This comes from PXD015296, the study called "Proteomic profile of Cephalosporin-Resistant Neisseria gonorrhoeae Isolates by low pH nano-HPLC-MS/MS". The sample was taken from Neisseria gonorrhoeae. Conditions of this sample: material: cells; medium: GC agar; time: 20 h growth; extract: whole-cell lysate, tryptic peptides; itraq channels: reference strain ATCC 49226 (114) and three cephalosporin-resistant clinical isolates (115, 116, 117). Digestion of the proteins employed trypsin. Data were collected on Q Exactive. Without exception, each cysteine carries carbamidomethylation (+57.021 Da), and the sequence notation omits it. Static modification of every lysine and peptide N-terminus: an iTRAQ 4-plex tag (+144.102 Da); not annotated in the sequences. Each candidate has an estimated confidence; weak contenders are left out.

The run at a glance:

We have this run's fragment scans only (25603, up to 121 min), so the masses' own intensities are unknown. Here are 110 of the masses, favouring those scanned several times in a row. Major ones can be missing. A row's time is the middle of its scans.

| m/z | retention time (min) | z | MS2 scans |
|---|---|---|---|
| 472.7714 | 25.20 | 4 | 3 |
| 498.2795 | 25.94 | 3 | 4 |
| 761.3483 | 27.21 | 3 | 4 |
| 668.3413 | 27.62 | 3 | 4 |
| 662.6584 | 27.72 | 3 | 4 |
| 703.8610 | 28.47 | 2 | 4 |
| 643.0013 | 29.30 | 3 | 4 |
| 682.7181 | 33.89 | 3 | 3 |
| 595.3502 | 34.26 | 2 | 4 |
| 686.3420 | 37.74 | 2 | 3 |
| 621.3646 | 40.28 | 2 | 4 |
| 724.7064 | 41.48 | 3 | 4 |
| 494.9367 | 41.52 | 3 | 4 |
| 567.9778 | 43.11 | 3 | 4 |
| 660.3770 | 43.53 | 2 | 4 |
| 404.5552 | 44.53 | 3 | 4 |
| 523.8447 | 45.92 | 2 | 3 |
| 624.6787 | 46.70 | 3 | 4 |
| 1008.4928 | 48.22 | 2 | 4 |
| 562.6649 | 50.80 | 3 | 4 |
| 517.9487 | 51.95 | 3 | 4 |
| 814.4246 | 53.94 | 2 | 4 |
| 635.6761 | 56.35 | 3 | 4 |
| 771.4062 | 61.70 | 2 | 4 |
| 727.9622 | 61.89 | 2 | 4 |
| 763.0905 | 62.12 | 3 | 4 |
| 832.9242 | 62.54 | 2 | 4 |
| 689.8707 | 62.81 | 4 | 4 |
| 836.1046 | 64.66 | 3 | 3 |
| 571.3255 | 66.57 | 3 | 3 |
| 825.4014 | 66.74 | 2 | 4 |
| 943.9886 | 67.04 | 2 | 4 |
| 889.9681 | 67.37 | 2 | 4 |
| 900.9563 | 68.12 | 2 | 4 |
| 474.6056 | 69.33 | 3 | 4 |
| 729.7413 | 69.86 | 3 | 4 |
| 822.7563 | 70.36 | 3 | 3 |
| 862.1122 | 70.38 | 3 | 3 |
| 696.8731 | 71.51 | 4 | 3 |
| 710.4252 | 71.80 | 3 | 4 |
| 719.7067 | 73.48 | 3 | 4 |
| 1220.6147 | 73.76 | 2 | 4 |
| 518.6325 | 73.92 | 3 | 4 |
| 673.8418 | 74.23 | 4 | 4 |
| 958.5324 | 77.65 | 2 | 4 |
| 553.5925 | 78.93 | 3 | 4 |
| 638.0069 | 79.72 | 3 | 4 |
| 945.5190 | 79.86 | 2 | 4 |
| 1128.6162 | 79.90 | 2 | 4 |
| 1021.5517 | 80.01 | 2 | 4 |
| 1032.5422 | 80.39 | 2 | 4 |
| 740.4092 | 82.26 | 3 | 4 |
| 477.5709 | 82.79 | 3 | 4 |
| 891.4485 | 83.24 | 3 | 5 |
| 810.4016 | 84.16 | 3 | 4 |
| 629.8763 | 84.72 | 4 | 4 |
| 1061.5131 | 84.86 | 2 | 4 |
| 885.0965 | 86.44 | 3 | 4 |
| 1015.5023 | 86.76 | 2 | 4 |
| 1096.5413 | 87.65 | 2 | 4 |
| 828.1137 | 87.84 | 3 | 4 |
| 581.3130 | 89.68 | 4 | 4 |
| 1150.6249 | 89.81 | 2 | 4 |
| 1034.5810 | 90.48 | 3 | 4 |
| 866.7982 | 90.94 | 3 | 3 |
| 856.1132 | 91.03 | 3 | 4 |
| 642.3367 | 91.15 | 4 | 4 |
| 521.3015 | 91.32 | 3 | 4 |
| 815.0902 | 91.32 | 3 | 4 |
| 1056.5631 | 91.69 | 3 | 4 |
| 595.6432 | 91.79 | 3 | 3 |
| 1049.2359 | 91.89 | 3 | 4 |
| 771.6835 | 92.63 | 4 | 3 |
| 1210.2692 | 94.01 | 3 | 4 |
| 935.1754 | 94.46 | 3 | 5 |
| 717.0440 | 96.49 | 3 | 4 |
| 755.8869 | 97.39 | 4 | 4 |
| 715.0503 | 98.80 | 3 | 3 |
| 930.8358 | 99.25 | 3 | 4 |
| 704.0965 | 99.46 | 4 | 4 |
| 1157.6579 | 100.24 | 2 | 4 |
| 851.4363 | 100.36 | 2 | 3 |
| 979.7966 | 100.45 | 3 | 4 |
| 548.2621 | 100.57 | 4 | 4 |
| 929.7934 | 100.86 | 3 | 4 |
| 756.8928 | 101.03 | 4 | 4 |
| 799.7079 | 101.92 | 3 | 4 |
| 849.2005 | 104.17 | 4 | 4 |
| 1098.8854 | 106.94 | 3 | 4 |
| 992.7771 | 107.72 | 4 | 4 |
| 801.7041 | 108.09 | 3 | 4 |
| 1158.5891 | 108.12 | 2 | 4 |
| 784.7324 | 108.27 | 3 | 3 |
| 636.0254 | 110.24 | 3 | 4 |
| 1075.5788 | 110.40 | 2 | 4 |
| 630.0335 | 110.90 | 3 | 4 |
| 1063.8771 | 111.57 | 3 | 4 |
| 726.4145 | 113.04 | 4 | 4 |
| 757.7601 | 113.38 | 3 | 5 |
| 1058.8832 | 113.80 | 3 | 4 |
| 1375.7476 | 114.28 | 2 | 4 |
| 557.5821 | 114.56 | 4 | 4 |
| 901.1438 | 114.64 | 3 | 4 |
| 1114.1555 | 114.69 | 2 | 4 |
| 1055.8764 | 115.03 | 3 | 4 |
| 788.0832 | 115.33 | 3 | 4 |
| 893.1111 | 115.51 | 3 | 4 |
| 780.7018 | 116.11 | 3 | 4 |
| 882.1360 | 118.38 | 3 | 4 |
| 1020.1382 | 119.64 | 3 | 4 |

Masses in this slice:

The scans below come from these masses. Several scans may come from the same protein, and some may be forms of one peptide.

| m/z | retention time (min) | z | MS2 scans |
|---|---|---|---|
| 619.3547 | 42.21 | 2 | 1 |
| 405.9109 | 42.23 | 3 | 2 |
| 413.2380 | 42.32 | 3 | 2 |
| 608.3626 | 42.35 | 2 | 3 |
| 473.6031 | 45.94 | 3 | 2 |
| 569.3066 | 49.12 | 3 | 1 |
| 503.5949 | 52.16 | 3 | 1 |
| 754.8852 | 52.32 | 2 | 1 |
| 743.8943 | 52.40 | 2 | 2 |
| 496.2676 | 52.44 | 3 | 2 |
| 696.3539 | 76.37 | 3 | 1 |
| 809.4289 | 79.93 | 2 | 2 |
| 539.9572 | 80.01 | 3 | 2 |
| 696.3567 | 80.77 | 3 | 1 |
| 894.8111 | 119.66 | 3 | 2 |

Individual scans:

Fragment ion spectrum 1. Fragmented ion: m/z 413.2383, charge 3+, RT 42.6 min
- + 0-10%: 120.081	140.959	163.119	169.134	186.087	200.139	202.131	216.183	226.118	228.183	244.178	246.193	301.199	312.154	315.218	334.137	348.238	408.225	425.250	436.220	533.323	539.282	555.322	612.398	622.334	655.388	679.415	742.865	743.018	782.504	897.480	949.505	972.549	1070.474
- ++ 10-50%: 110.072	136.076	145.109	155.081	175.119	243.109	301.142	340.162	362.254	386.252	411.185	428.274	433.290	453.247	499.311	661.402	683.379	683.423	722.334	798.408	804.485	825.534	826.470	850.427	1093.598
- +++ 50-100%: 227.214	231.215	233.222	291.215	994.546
Hits:
#1 VPVDVEAAK with a sodium ion in place of a proton (+21.982 Da) (unlocalised) - highly likely, 90%
Interpreted peaks:
- y1, 291.215
- tag ion, 145.109
- y5, 683.379
- y3, 433.290
- y6, 798.408
- y2, 362.254
- a1, 216.183
- y7, 897.480
- b1, 244.178
- int. PVD, 312.154
- b4, 555.322

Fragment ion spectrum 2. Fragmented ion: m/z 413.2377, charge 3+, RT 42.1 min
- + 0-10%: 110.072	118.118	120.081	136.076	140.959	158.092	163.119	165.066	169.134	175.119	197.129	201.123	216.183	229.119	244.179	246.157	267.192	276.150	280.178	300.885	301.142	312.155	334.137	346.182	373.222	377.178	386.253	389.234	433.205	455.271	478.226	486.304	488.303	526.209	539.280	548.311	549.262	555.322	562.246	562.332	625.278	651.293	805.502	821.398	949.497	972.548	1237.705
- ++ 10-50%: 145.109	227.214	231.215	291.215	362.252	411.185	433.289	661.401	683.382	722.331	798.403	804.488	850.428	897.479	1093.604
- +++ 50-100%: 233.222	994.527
The same precursor as scan 1. The peaks in common include that scan's b1, b4, y1, y2, y3, y5, y6 and y7.
Hits:
#1 VPVDVEAAK, carrying a sodium ion in place of a proton (+21.982 Da) at an undetermined site - highly likely, 90%
Interpreted peaks:
- y8, 994.527
- y5, 683.382
- tag ion, 145.109
- y1, 291.215
- y7, 897.479
- y3, 433.289
- y6, 798.403
- y2, 362.252
- a1, 216.183
- int. PVD, 312.155
- parent, 1237.705
- b1, 244.179
- b4, 555.322
- int. PVDVE(na), 562.246

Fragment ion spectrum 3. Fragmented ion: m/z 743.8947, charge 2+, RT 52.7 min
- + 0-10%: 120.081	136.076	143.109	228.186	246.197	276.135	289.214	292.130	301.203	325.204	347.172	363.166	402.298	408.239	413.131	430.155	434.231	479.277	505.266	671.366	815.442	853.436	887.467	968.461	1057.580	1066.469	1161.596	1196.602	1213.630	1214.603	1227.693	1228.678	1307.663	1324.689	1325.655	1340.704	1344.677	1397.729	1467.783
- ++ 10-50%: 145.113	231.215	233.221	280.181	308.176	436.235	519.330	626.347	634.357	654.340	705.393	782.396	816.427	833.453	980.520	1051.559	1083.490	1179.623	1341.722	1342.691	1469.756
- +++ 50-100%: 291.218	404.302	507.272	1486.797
Hits:
#1 YQAFQADDIK - almost certain, 99%
Interpreted peaks:
- y2, 404.302
- y1, 291.218
- b3, 507.272
- b2, 436.235
- y3, 519.330
- b1, 308.176
- y7, 980.520
- y8, 1051.559
- y5, 705.393
- b4, 654.340
- b8, 1083.490
- y4, 634.357
- y6-NH3, 816.427
- b5, 782.396
- y9, 1179.623
- y6, 833.453
- a4, 626.347
- a1, 280.181
- a3, 479.277
- Imm-F, 120.081
- y9-H2O, 1161.596
- b7, 968.461
- int. QAF, 347.172
- a2, 408.239
- y6-H2O, 815.442
- int. FQ, 276.135
- b6, 853.436
- Imm-Y, 136.076
- b8-NH3, 1066.469

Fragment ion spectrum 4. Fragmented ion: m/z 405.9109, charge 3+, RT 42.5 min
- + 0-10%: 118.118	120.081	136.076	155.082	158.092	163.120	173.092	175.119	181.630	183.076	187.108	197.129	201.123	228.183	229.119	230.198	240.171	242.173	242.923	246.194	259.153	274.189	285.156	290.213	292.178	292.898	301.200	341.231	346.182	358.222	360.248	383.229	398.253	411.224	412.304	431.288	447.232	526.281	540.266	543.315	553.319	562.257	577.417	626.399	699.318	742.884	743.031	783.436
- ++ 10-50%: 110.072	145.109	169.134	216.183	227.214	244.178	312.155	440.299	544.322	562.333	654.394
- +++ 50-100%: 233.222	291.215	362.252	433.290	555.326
Relative to scan 2, this peptide measures about 21.98 Da lighter. Recurring here: that scan's b1, b4, y1, y2 and y3.
Hits:
#1 VPVDVEAAK - almost certain, 99%
Interpreted peaks:
- b4, 555.326
- y1, 291.215
- y2, 362.252
- y3, 433.290
- tag ion, 145.109
- b1, 244.178
- int. PVD, 312.155
- a1, 216.183
- y4-H2O, 544.322
- b3, 440.299
- y4, 562.333
- b5, 654.394
- int. PV-CO, 169.134
- int. PV, 197.129
- int. PVDV, 411.224
- a3, 412.304
- b6, 783.436
- int. VE-CO, 201.123
- b2, 341.231
- a5, 626.399
- int. PVDVE, 540.266
- y2++, 181.630
- int. VE, 229.119
- y1-NH3, 274.189

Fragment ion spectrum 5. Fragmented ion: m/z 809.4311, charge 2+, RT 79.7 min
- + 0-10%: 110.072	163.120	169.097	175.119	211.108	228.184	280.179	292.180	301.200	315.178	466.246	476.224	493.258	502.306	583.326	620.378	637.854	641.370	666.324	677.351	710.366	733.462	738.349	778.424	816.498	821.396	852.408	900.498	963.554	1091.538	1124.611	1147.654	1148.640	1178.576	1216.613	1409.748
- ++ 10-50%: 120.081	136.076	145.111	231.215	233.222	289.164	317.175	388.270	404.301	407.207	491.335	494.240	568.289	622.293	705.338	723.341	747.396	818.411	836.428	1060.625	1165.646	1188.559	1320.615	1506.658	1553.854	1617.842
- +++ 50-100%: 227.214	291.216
Hits:
#1 FDSPFM(ox)LESLK - highly likely, 90%
Interpreted peaks:
- y1, 291.216
- tag ion, 145.111
- y8-CH4SO, 1060.625
- y3, 491.335
- y2, 404.301
- b2, 407.207
- b3, 494.240
- Imm-F, 120.081
- b3-H2O, 476.224
- b1, 292.180
- y9-CH4SO, 1147.654
- y8, 1124.611
- y5, 733.462
- y4, 620.378
- b6-CH4SO, 821.396
- y6-CH4SO, 816.498
- a3, 466.246

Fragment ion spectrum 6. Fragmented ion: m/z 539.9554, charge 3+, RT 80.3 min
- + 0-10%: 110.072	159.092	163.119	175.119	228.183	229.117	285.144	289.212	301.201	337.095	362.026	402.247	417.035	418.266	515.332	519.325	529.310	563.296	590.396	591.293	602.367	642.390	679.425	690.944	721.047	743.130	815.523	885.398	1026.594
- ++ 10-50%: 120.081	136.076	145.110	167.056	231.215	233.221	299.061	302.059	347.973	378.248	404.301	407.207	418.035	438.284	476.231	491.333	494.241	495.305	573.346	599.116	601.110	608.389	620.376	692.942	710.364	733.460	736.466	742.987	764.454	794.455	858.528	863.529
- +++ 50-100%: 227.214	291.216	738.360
The same neutral mass as scan 5, in a different charge state. The peaks in common include scan 5's b2, b3, y1, y2, y3, y4 and y5.
Hits:
#1 FDSPFM(ox)LESLK - almost certain, 99%
Interpreted peaks:
- y1, 291.216
- b5, 738.360
- y3, 491.333
- b3, 494.241
- Imm-F, 120.081
- tag ion, 145.110
- y2, 404.301
- b3-H2O, 476.231
- a5, 710.364
- y4, 620.376
- b2, 407.207
- y5, 733.460
- b6, 885.398
- a4, 563.296
- y4-H2O, 602.367
- b4, 591.293

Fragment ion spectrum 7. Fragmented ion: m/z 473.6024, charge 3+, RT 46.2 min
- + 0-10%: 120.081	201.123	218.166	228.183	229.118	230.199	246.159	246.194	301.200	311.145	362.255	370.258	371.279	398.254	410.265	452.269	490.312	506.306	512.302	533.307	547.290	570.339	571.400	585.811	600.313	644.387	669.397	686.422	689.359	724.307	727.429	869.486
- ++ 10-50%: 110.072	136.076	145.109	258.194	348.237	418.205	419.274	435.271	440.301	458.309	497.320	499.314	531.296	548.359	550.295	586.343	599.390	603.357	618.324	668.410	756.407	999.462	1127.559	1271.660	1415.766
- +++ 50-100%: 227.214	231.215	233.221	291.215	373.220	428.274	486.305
Hits:
#1 IDLLSM(ox)SAHK - almost certain, 99%
Interpreted peaks:
- y1, 291.215
- y2, 428.274
- b3, 486.305
- b2, 373.220
- tag ion, 145.109
- Imm-H, 110.072
- b4, 599.390
- y6-CH4SO, 756.407
- y4, 586.343
- b5-H2O, 668.410
- y3, 499.314
- a3, 458.309
- b1, 258.194
- a1, 230.199
- b5, 686.422
- parent-CH4SO+++, 452.269
- y2-H2O, 410.265

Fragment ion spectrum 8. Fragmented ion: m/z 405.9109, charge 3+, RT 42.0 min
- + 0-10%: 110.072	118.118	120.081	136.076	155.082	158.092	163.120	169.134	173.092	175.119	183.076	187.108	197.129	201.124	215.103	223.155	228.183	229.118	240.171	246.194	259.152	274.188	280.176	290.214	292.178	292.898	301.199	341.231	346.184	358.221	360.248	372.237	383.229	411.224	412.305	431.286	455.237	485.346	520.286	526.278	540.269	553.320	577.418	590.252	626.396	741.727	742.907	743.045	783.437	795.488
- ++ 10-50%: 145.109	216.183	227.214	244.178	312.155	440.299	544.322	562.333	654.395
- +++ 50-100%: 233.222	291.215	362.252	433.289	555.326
The same precursor as scan 4. Shared peaks include scan 4's b3, b4, b5, b6, y1, y2, y3 and y4.
Hits:
#1 VPVDVEAAK - almost certain, 99%
Interpreted peaks:
- b4, 555.326
- y1, 291.215
- y2, 362.252
- y3, 433.289
- b1, 244.178
- tag ion, 145.109
- int. PVD, 312.155
- a1, 216.183
- b3, 440.299
- y4-H2O, 544.322
- y4, 562.333
- b5, 654.395
- int. PV-CO, 169.134
- b6, 783.437
- int. PV, 197.129
- int. PVDV, 411.224
- a3, 412.305
- int. VD-CO, 187.108
- int. PVDVE, 540.269
- a5, 626.396
- int. VE-CO, 201.124
- int. VE, 229.118
- b2, 341.231
- y1-NH3, 274.188
- int. VD, 215.103

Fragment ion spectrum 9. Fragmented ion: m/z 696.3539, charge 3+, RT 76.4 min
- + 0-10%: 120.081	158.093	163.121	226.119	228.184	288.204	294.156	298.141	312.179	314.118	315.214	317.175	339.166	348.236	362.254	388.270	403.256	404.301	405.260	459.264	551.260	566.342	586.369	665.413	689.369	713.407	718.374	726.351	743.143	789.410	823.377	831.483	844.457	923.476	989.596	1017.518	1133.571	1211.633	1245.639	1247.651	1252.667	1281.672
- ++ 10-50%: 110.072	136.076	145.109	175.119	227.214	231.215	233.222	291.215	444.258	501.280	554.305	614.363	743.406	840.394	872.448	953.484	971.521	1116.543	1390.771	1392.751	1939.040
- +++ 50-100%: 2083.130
Hits:
#1 GIEGIEEVYINGDLEHR - almost certain, 99%
Interpreted peaks:
- b7, 872.448
- y7, 840.394
- b6, 743.406
- b4, 501.280
- y1, 175.119
- Imm-Y, 136.076
- b5, 614.363
- Imm-H, 110.072
- b8, 971.521
- y8, 953.484
- tag ion, 145.109
- y4, 554.305
- y9, 1116.543
- b3, 444.258
- y2, 312.179
- y6, 726.351
- a5, 586.369
- y7-NH3, 823.377
- b2, 315.214
- y1-NH3, 158.093
- a7, 844.457

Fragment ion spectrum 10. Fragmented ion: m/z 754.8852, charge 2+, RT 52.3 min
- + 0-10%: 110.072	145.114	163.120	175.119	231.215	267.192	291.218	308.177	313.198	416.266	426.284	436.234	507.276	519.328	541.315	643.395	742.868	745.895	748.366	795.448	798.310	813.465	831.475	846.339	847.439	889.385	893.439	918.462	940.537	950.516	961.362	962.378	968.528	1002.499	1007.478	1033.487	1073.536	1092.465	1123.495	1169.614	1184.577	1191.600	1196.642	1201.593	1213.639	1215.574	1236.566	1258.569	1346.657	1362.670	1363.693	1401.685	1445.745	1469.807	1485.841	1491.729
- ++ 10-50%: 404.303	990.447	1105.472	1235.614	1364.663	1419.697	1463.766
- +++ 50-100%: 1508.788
Relative to scan 3, the neutral mass is about 21.98 Da heavier. Shared peaks include scan 3's b1, b2, b3, y1, y2 and y3. Shifted by that mass: that scan's b7 to 990.447, b8 to 1105.472, y7 to 1002.499, y8 to 1073.536, y9 to 1201.593.
Hits:
#1 YQAFQADDIK with a sodium ion in place of a proton (+21.982 Da); the site is not settled - highly likely, 90%
Interpreted peaks:
- b8, 1105.472
- b7, 990.447
- y2, 404.303
- y1, 291.218
- y9, 1201.593
- y8, 1073.536
- y9-NH3, 1184.577
- y7, 1002.499
- parent-H2O++, 745.895
- b1, 308.177
- y3, 519.328
- b2, 436.234
- b3, 507.276

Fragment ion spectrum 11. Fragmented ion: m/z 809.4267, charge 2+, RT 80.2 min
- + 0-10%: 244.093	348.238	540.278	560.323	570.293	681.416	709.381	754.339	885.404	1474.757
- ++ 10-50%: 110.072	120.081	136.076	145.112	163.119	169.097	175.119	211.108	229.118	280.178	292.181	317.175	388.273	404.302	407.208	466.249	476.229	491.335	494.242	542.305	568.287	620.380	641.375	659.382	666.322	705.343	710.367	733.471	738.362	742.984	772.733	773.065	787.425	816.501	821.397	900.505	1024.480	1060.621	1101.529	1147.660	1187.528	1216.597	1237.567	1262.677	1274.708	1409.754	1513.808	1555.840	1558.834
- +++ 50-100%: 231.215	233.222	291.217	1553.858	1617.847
The same neutral mass as scan 6, at another charge and at about the same time. The peaks in common include that scan's b3, b5, b6, y1, y2, y3, y4 and y5.
Hits:
#1 FDSPFM(ox)LESLK - almost certain, 99%
Interpreted peaks:
- y1, 291.217
- y8-CH4SO, 1060.621
- y3, 491.335
- b2, 407.208
- tag ion, 145.112
- b3, 494.242
- y2, 404.302
- b5, 738.362
- b3-H2O, 476.229
- y4, 620.380
- y6-CH4SO, 816.501
- b6-CH4SO, 821.397
- y9-CH4SO, 1147.660
- Imm-F, 120.081
- a5, 710.367
- y5, 733.471
- b1, 292.181
- a3, 466.249
- b6, 885.404

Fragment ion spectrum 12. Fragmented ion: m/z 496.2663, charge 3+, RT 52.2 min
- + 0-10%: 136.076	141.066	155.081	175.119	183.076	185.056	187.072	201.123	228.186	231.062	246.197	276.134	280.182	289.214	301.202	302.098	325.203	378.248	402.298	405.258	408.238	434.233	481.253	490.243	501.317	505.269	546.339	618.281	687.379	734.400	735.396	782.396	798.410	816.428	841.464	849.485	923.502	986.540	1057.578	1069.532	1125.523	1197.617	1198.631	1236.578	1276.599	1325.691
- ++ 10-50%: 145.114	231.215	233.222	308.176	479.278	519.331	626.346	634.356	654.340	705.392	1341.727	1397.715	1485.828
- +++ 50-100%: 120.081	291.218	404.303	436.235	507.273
The same neutral mass as scan 3, at another charge and at about the same time. The peaks in common include scan 3's b3, b4, b5, y1, y2, y3, y4 and y5.
Hits:
#1 YQAFQADDIK - almost certain, 99%
Interpreted peaks:
- b3, 507.273
- y1, 291.218
- y2, 404.303
- Imm-F, 120.081
- b2, 436.235
- b4, 654.340
- y3, 519.331
- b1, 308.176
- y4, 634.356
- a4, 626.346
- y5, 705.392
- a3, 479.278
- a2, 408.238
- b5, 782.396
- y6-NH3, 816.428
- a1, 280.182
- int. AD, 187.072
- int. ADD, 302.098
- b3-NH3, 490.243
- y3-H2O, 501.317
- y5-H2O, 687.379
- int. FQ, 276.134
- int. DD, 231.062
- Imm-Y, 136.076

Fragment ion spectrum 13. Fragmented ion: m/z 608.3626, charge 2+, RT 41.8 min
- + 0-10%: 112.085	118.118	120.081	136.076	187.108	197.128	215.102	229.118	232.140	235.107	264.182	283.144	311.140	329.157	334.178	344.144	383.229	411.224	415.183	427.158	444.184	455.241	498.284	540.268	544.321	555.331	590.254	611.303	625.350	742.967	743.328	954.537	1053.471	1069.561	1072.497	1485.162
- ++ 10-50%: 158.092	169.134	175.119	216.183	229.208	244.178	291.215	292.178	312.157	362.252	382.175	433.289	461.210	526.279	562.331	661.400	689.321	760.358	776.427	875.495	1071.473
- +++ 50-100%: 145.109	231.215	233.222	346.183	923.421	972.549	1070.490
The same neutral mass as scan 4, in a different charge state. Recurring here: scan 4's b1, b4, y1, y2, y3 and y4.
Hits:
#1 VPVDVEAAK - almost certain, 99%
Interpreted peaks:
- y8, 972.549
- tag ion, 145.109
- y3, 433.289
- y6, 776.427
- y1, 291.215
- y5, 661.400
- y2, 362.252
- int. PVD, 312.157
- a1, 216.183
- y4, 562.331
- b1, 244.178
- y7, 875.495
- int. PVDV, 411.224
- int. PVDVE, 540.268
- y4-H2O, 544.321
- int. DVE, 344.144
- int. PVDVEA, 611.303
- b4, 555.331
- y8-H2O, 954.537
- int. DVEA, 415.183

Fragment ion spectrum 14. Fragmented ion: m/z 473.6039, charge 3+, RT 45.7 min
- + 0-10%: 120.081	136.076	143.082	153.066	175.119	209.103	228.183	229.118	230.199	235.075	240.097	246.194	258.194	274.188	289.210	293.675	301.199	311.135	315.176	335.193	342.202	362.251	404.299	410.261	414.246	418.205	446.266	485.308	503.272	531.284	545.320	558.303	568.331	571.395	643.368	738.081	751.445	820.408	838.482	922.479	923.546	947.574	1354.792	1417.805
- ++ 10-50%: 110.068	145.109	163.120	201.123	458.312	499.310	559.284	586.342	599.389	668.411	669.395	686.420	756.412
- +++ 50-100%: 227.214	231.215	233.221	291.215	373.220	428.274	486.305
Same precursor as scan 7. Recurring here: scan 7's b2, b3, b4, b5, y1, y2, y3 and y4.
Hits:
#1 IDLLSM(ox)SAHK - almost certain, 99%
Interpreted peaks:
- y1, 291.215
- y2, 428.274
- b2, 373.220
- b3, 486.305
- tag ion, 145.109
- b4, 599.389
- b5-H2O, 668.411
- y3, 499.310
- y4, 586.342
- y6-CH4SO, 756.412
- a3, 458.312
- int. LS, 201.123
- b5, 686.420
- b1, 258.194
- int. DL, 229.118
- a1, 230.199
- int. DLL, 342.202
- y2-H2O, 410.261
- a4, 571.395
- y4-H2O, 568.331
- y4++, 293.675
- int. SM(ox), 235.075
- y1-NH3, 274.188
- int. AH, 209.103
- y6, 820.408

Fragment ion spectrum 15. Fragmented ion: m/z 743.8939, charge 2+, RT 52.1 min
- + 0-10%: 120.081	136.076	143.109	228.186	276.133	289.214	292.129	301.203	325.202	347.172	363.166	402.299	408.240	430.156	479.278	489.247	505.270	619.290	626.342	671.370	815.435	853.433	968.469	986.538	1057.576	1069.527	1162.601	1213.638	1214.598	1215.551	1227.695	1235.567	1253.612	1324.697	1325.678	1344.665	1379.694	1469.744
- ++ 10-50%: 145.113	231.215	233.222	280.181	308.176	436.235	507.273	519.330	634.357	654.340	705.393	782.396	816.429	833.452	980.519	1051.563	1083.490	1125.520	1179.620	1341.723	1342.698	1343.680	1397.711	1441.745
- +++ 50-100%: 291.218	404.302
The same precursor as scan 3. Recurring here: that scan's y2, y3, y4, y5, y6, y7, y8 and y9.
Hits:
#1 YQAFQADDIK - almost certain, 99%
Interpreted peaks:
- y2, 404.302
- y1, 291.218
- b3, 507.273
- b2, 436.235
- y3, 519.330
- b1, 308.176
- y8, 1051.563
- y5, 705.393
- y7, 980.519
- b4, 654.340
- b8, 1083.490
- b5, 782.396
- y6-NH3, 816.429
- y4, 634.357
- y9, 1179.620
- y6, 833.452
- a1, 280.181
- a4, 626.342
- y9-NH3, 1162.601
- a3, 479.278
- Imm-F, 120.081
- b7, 968.469
- a2, 408.240
- int. QAF, 347.172
- Imm-Y, 136.076
- b6, 853.433
- y6-H2O, 815.435

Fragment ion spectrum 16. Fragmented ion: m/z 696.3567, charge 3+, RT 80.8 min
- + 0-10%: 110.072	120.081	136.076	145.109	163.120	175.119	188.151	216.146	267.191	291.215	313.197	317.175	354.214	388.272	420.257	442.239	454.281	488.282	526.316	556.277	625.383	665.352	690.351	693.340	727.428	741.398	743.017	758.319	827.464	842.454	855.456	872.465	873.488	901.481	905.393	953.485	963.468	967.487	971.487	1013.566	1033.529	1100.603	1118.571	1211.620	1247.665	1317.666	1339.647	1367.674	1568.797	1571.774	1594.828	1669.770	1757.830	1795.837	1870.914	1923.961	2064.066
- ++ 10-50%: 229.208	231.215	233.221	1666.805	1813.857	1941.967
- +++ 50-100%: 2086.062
Same precursor as scan 9, but 4 min later. Recurring here: that scan's b7, y1 and y8.
Hits:
#1 GIEGIEEVYINGDLEHR - more likely than not, 65%
Interpreted peaks:
- tag ion, 145.109
- y1, 175.119
- Imm-H, 110.072
- b10, 1247.665
- Imm-Y, 136.076
- parent-H2O+++, 690.351
- y13-H2O, 1568.797
- y8, 953.485
- b7, 872.465

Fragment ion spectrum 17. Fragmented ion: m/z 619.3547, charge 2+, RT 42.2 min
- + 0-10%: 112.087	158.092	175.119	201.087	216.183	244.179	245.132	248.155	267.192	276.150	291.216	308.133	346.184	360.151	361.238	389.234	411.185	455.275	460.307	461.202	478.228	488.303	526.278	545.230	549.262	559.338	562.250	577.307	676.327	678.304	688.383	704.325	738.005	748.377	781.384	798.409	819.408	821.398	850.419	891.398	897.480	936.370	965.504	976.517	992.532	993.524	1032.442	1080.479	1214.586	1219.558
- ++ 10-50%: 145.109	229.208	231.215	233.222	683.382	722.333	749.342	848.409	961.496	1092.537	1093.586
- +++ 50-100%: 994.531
Same neutral mass as scan 1, in a different charge state and at about the same time. Shared peaks include scan 1's b1, y1, y5, y6 and y7.
Hits:
#1 VPVDVEAAK with a sodium ion in place of a proton (+21.982 Da) (unlocalised) - highly likely, 90%
Interpreted peaks:
- y8, 994.531
- y5, 683.382
- tag ion, 145.109
- a1, 216.183
- b1, 244.179
- y7, 897.480
- y6, 798.409
- y8-H2O, 976.517
- int. PVDVE(na), 562.250
- y1, 291.216
- y6-NH3, 781.384

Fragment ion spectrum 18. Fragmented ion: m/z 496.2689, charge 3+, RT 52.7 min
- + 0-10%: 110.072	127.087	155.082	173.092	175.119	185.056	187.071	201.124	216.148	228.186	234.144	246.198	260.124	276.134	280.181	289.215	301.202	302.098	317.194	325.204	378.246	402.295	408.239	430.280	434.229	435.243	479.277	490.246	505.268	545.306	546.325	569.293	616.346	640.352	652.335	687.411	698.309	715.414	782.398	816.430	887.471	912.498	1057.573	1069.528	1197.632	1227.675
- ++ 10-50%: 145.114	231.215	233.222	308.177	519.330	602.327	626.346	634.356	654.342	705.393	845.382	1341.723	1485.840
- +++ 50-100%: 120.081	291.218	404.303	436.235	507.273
Same precursor as scan 12. Shared peaks include scan 12's b3, b4, b5, y1, y2, y3, y4 and y5.
Hits:
#1 YQAFQADDIK - highly likely, 90%
Interpreted peaks:
- b3, 507.273
- y1, 291.218
- y2, 404.303
- Imm-F, 120.081
- b2, 436.235
- b4, 654.342
- y3, 519.330
- y5, 705.393
- b1, 308.177
- y4, 634.356
- a4, 626.346
- a3, 479.277
- a2, 408.239
- b5, 782.398
- y6-NH3, 816.430
- a1, 280.181
- b3-NH3, 490.246
- int. AD, 187.071
- int. FQ, 276.134
- y4-H2O, 616.346

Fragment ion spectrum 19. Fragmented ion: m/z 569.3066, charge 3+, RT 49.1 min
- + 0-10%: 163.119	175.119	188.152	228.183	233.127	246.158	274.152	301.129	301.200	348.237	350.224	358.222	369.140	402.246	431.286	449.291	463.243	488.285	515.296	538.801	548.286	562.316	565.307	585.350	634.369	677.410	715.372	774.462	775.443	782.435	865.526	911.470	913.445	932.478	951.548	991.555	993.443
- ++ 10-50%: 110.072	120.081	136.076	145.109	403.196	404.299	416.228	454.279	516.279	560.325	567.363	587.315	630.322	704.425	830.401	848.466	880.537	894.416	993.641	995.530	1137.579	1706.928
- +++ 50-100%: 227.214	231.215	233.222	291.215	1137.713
Hits:
#1 EELAQDTAHYLK - almost certain, 99%
Interpreted peaks:
- y1, 291.215
- y3, 567.363
- Imm-H, 110.072
- y2, 404.299
- tag ion, 145.109
- b3, 516.279
- b4, 587.315
- y4, 704.425
- b6, 830.401
- b2, 403.196
- Imm-Y, 136.076
- b5, 715.372
- b1, 274.152
- b7-H2O, 913.445
- a3, 488.285
- a1, 246.158

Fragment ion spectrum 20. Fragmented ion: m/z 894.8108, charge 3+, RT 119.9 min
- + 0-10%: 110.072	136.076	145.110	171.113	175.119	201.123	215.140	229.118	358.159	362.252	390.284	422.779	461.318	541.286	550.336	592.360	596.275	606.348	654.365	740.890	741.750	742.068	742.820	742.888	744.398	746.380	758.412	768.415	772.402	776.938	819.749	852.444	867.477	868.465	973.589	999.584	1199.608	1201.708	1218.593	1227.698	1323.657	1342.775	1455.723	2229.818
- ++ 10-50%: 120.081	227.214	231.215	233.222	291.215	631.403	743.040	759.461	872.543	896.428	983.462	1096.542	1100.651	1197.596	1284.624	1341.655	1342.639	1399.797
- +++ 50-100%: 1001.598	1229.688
Hits:
#1 APNNLNVSFNFVEGESLIMAVK via the M+1 peak - more likely than not, 75%
#2 APNNLNVSFN(deam)FVEGESLIMAVK - less likely, 5%
Interpreted peaks (top candidate):
- y1, 291.215
- Imm-F, 120.081
- b10-H2O, 1197.596
- b7, 867.477
- tag ion, 145.110
- y4, 592.360
- y2, 390.284
- y3, 461.318
- b5, 654.365
- b6, 768.415
- b4, 541.286

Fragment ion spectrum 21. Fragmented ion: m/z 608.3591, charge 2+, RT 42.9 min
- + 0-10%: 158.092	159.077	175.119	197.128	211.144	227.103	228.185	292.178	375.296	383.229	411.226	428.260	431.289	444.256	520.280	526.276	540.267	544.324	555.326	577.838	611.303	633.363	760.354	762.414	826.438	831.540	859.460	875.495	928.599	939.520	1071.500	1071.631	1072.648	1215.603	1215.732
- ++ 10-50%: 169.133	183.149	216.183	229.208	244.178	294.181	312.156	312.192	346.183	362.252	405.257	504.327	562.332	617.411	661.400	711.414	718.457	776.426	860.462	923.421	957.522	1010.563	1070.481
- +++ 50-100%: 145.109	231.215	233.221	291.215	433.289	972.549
Same precursor as scan 13. Recurring here: scan 13's y1, y2, y3, y4, y5, y6, y7 and y8.
Hits:
#1 VPVDVEAAK - highly likely, 90%
Interpreted peaks:
- y8, 972.549
- tag ion, 145.109
- y1, 291.215
- y3, 433.289
- y2, 362.252
- y5, 661.400
- y6, 776.426
- int. PVD, 312.156
- y4, 562.332
- a1, 216.183
- b1, 244.178
- int. PVDV, 411.226
- y7, 875.495
- y4-H2O, 544.324
- b4, 555.326
- int. PVDVE, 540.267
- int. PVDVEA, 611.303

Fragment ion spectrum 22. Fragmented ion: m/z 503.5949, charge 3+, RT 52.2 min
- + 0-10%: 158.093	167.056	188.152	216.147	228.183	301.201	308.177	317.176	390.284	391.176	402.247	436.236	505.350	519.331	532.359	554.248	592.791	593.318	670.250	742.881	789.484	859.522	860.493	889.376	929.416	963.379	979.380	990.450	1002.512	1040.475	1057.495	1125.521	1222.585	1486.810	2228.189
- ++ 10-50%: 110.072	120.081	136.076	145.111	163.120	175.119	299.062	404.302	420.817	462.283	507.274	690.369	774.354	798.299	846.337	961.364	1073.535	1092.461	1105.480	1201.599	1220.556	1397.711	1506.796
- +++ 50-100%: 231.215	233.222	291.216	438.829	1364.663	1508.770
Same neutral mass as scan 10, in a different charge state and at about the same time. The peaks in common include that scan's b7, b8, y1, y2, y3, y7, y8 and y9.
Hits:
#1 YQAFQADDIK with a sodium ion in place of a proton (+21.982 Da) (unlocalised) - highly likely, 90%
Interpreted peaks:
- parent, 1508.770
- y1, 291.216
- y2, 404.302
- tag ion, 145.111
- y8, 1073.535
- Imm-Y, 136.076
- y9, 1201.599
- b8, 1105.480
- Imm-F, 120.081
- b3, 507.274
- b2, 436.236
- b7, 990.450
- y3, 519.331
- y9-NH3++, 592.791
- b1, 308.177
- y7, 1002.512

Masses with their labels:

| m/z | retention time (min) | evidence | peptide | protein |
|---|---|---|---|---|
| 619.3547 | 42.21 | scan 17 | VPVDVEAAK with a sodium ion in place of a proton (+21.982 Da); the site is not settled | iscS |
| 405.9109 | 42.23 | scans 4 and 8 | VPVDVEAAK | iscS |
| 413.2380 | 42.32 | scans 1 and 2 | VPVDVEAAK plus a sodium ion in place of a proton (+21.982 Da), site not determined | iscS |
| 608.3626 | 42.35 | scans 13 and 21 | VPVDVEAAK | iscS |
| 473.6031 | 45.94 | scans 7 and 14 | IDLLSM(ox)SAHK | iscS |
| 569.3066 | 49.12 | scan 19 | EELAQDTAHYLK | iscS |
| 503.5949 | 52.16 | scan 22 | YQAFQADDIK, carrying a sodium ion in place of a proton (+21.982 Da) at an undetermined site | NAD(P)H nitroreductase (A0AB74E9I9) |
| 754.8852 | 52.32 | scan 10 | YQAFQADDIK with a sodium ion in place of a proton (+21.982 Da); the site is not settled | NAD(P)H nitroreductase (A0AB74E9I9) |
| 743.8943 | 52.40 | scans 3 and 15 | YQAFQADDIK | NAD(P)H nitroreductase (A0AB74E9I9) |
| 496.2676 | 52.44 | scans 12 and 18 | YQAFQADDIK | NAD(P)H nitroreductase (A0AB74E9I9) |
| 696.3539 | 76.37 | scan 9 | GIEGIEEVYINGDLEHR | iscS |
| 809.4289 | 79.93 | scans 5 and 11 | FDSPFM(ox)LESLK | NAD(P)H nitroreductase (A0AB74E9I9) |
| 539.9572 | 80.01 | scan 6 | FDSPFM(ox)LESLK | NAD(P)H nitroreductase (A0AB74E9I9) |
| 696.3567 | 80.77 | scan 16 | GIEGIEEVYINGDLEHR (uncertain) | iscS, if the peptide is right |
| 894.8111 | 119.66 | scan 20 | APNNLNVSFNFVEGESLIMAVK via the M+1 peak (uncertain) | iscS, if the peptide is right |

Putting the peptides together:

- Scans 1, 2, 4, 7, 8, 9, 13, 14, 17, 19 and 21: 4 peptides of Cysteine desulfurase IscS (iscS, Q5F8X4). These scans cover residues 188-206, 261-272 and 280-296 of its 404 residues. Scans 16 and 20 may belong here too.
- Scans 3, 5, 6, 10, 11, 12, 15, 18 and 22: 2 peptides of NAD(P)H nitroreductase (ESCNG_20085, A0AB74E9I9). These scans cover residues 94-104 and 121-130 of its 221 residues.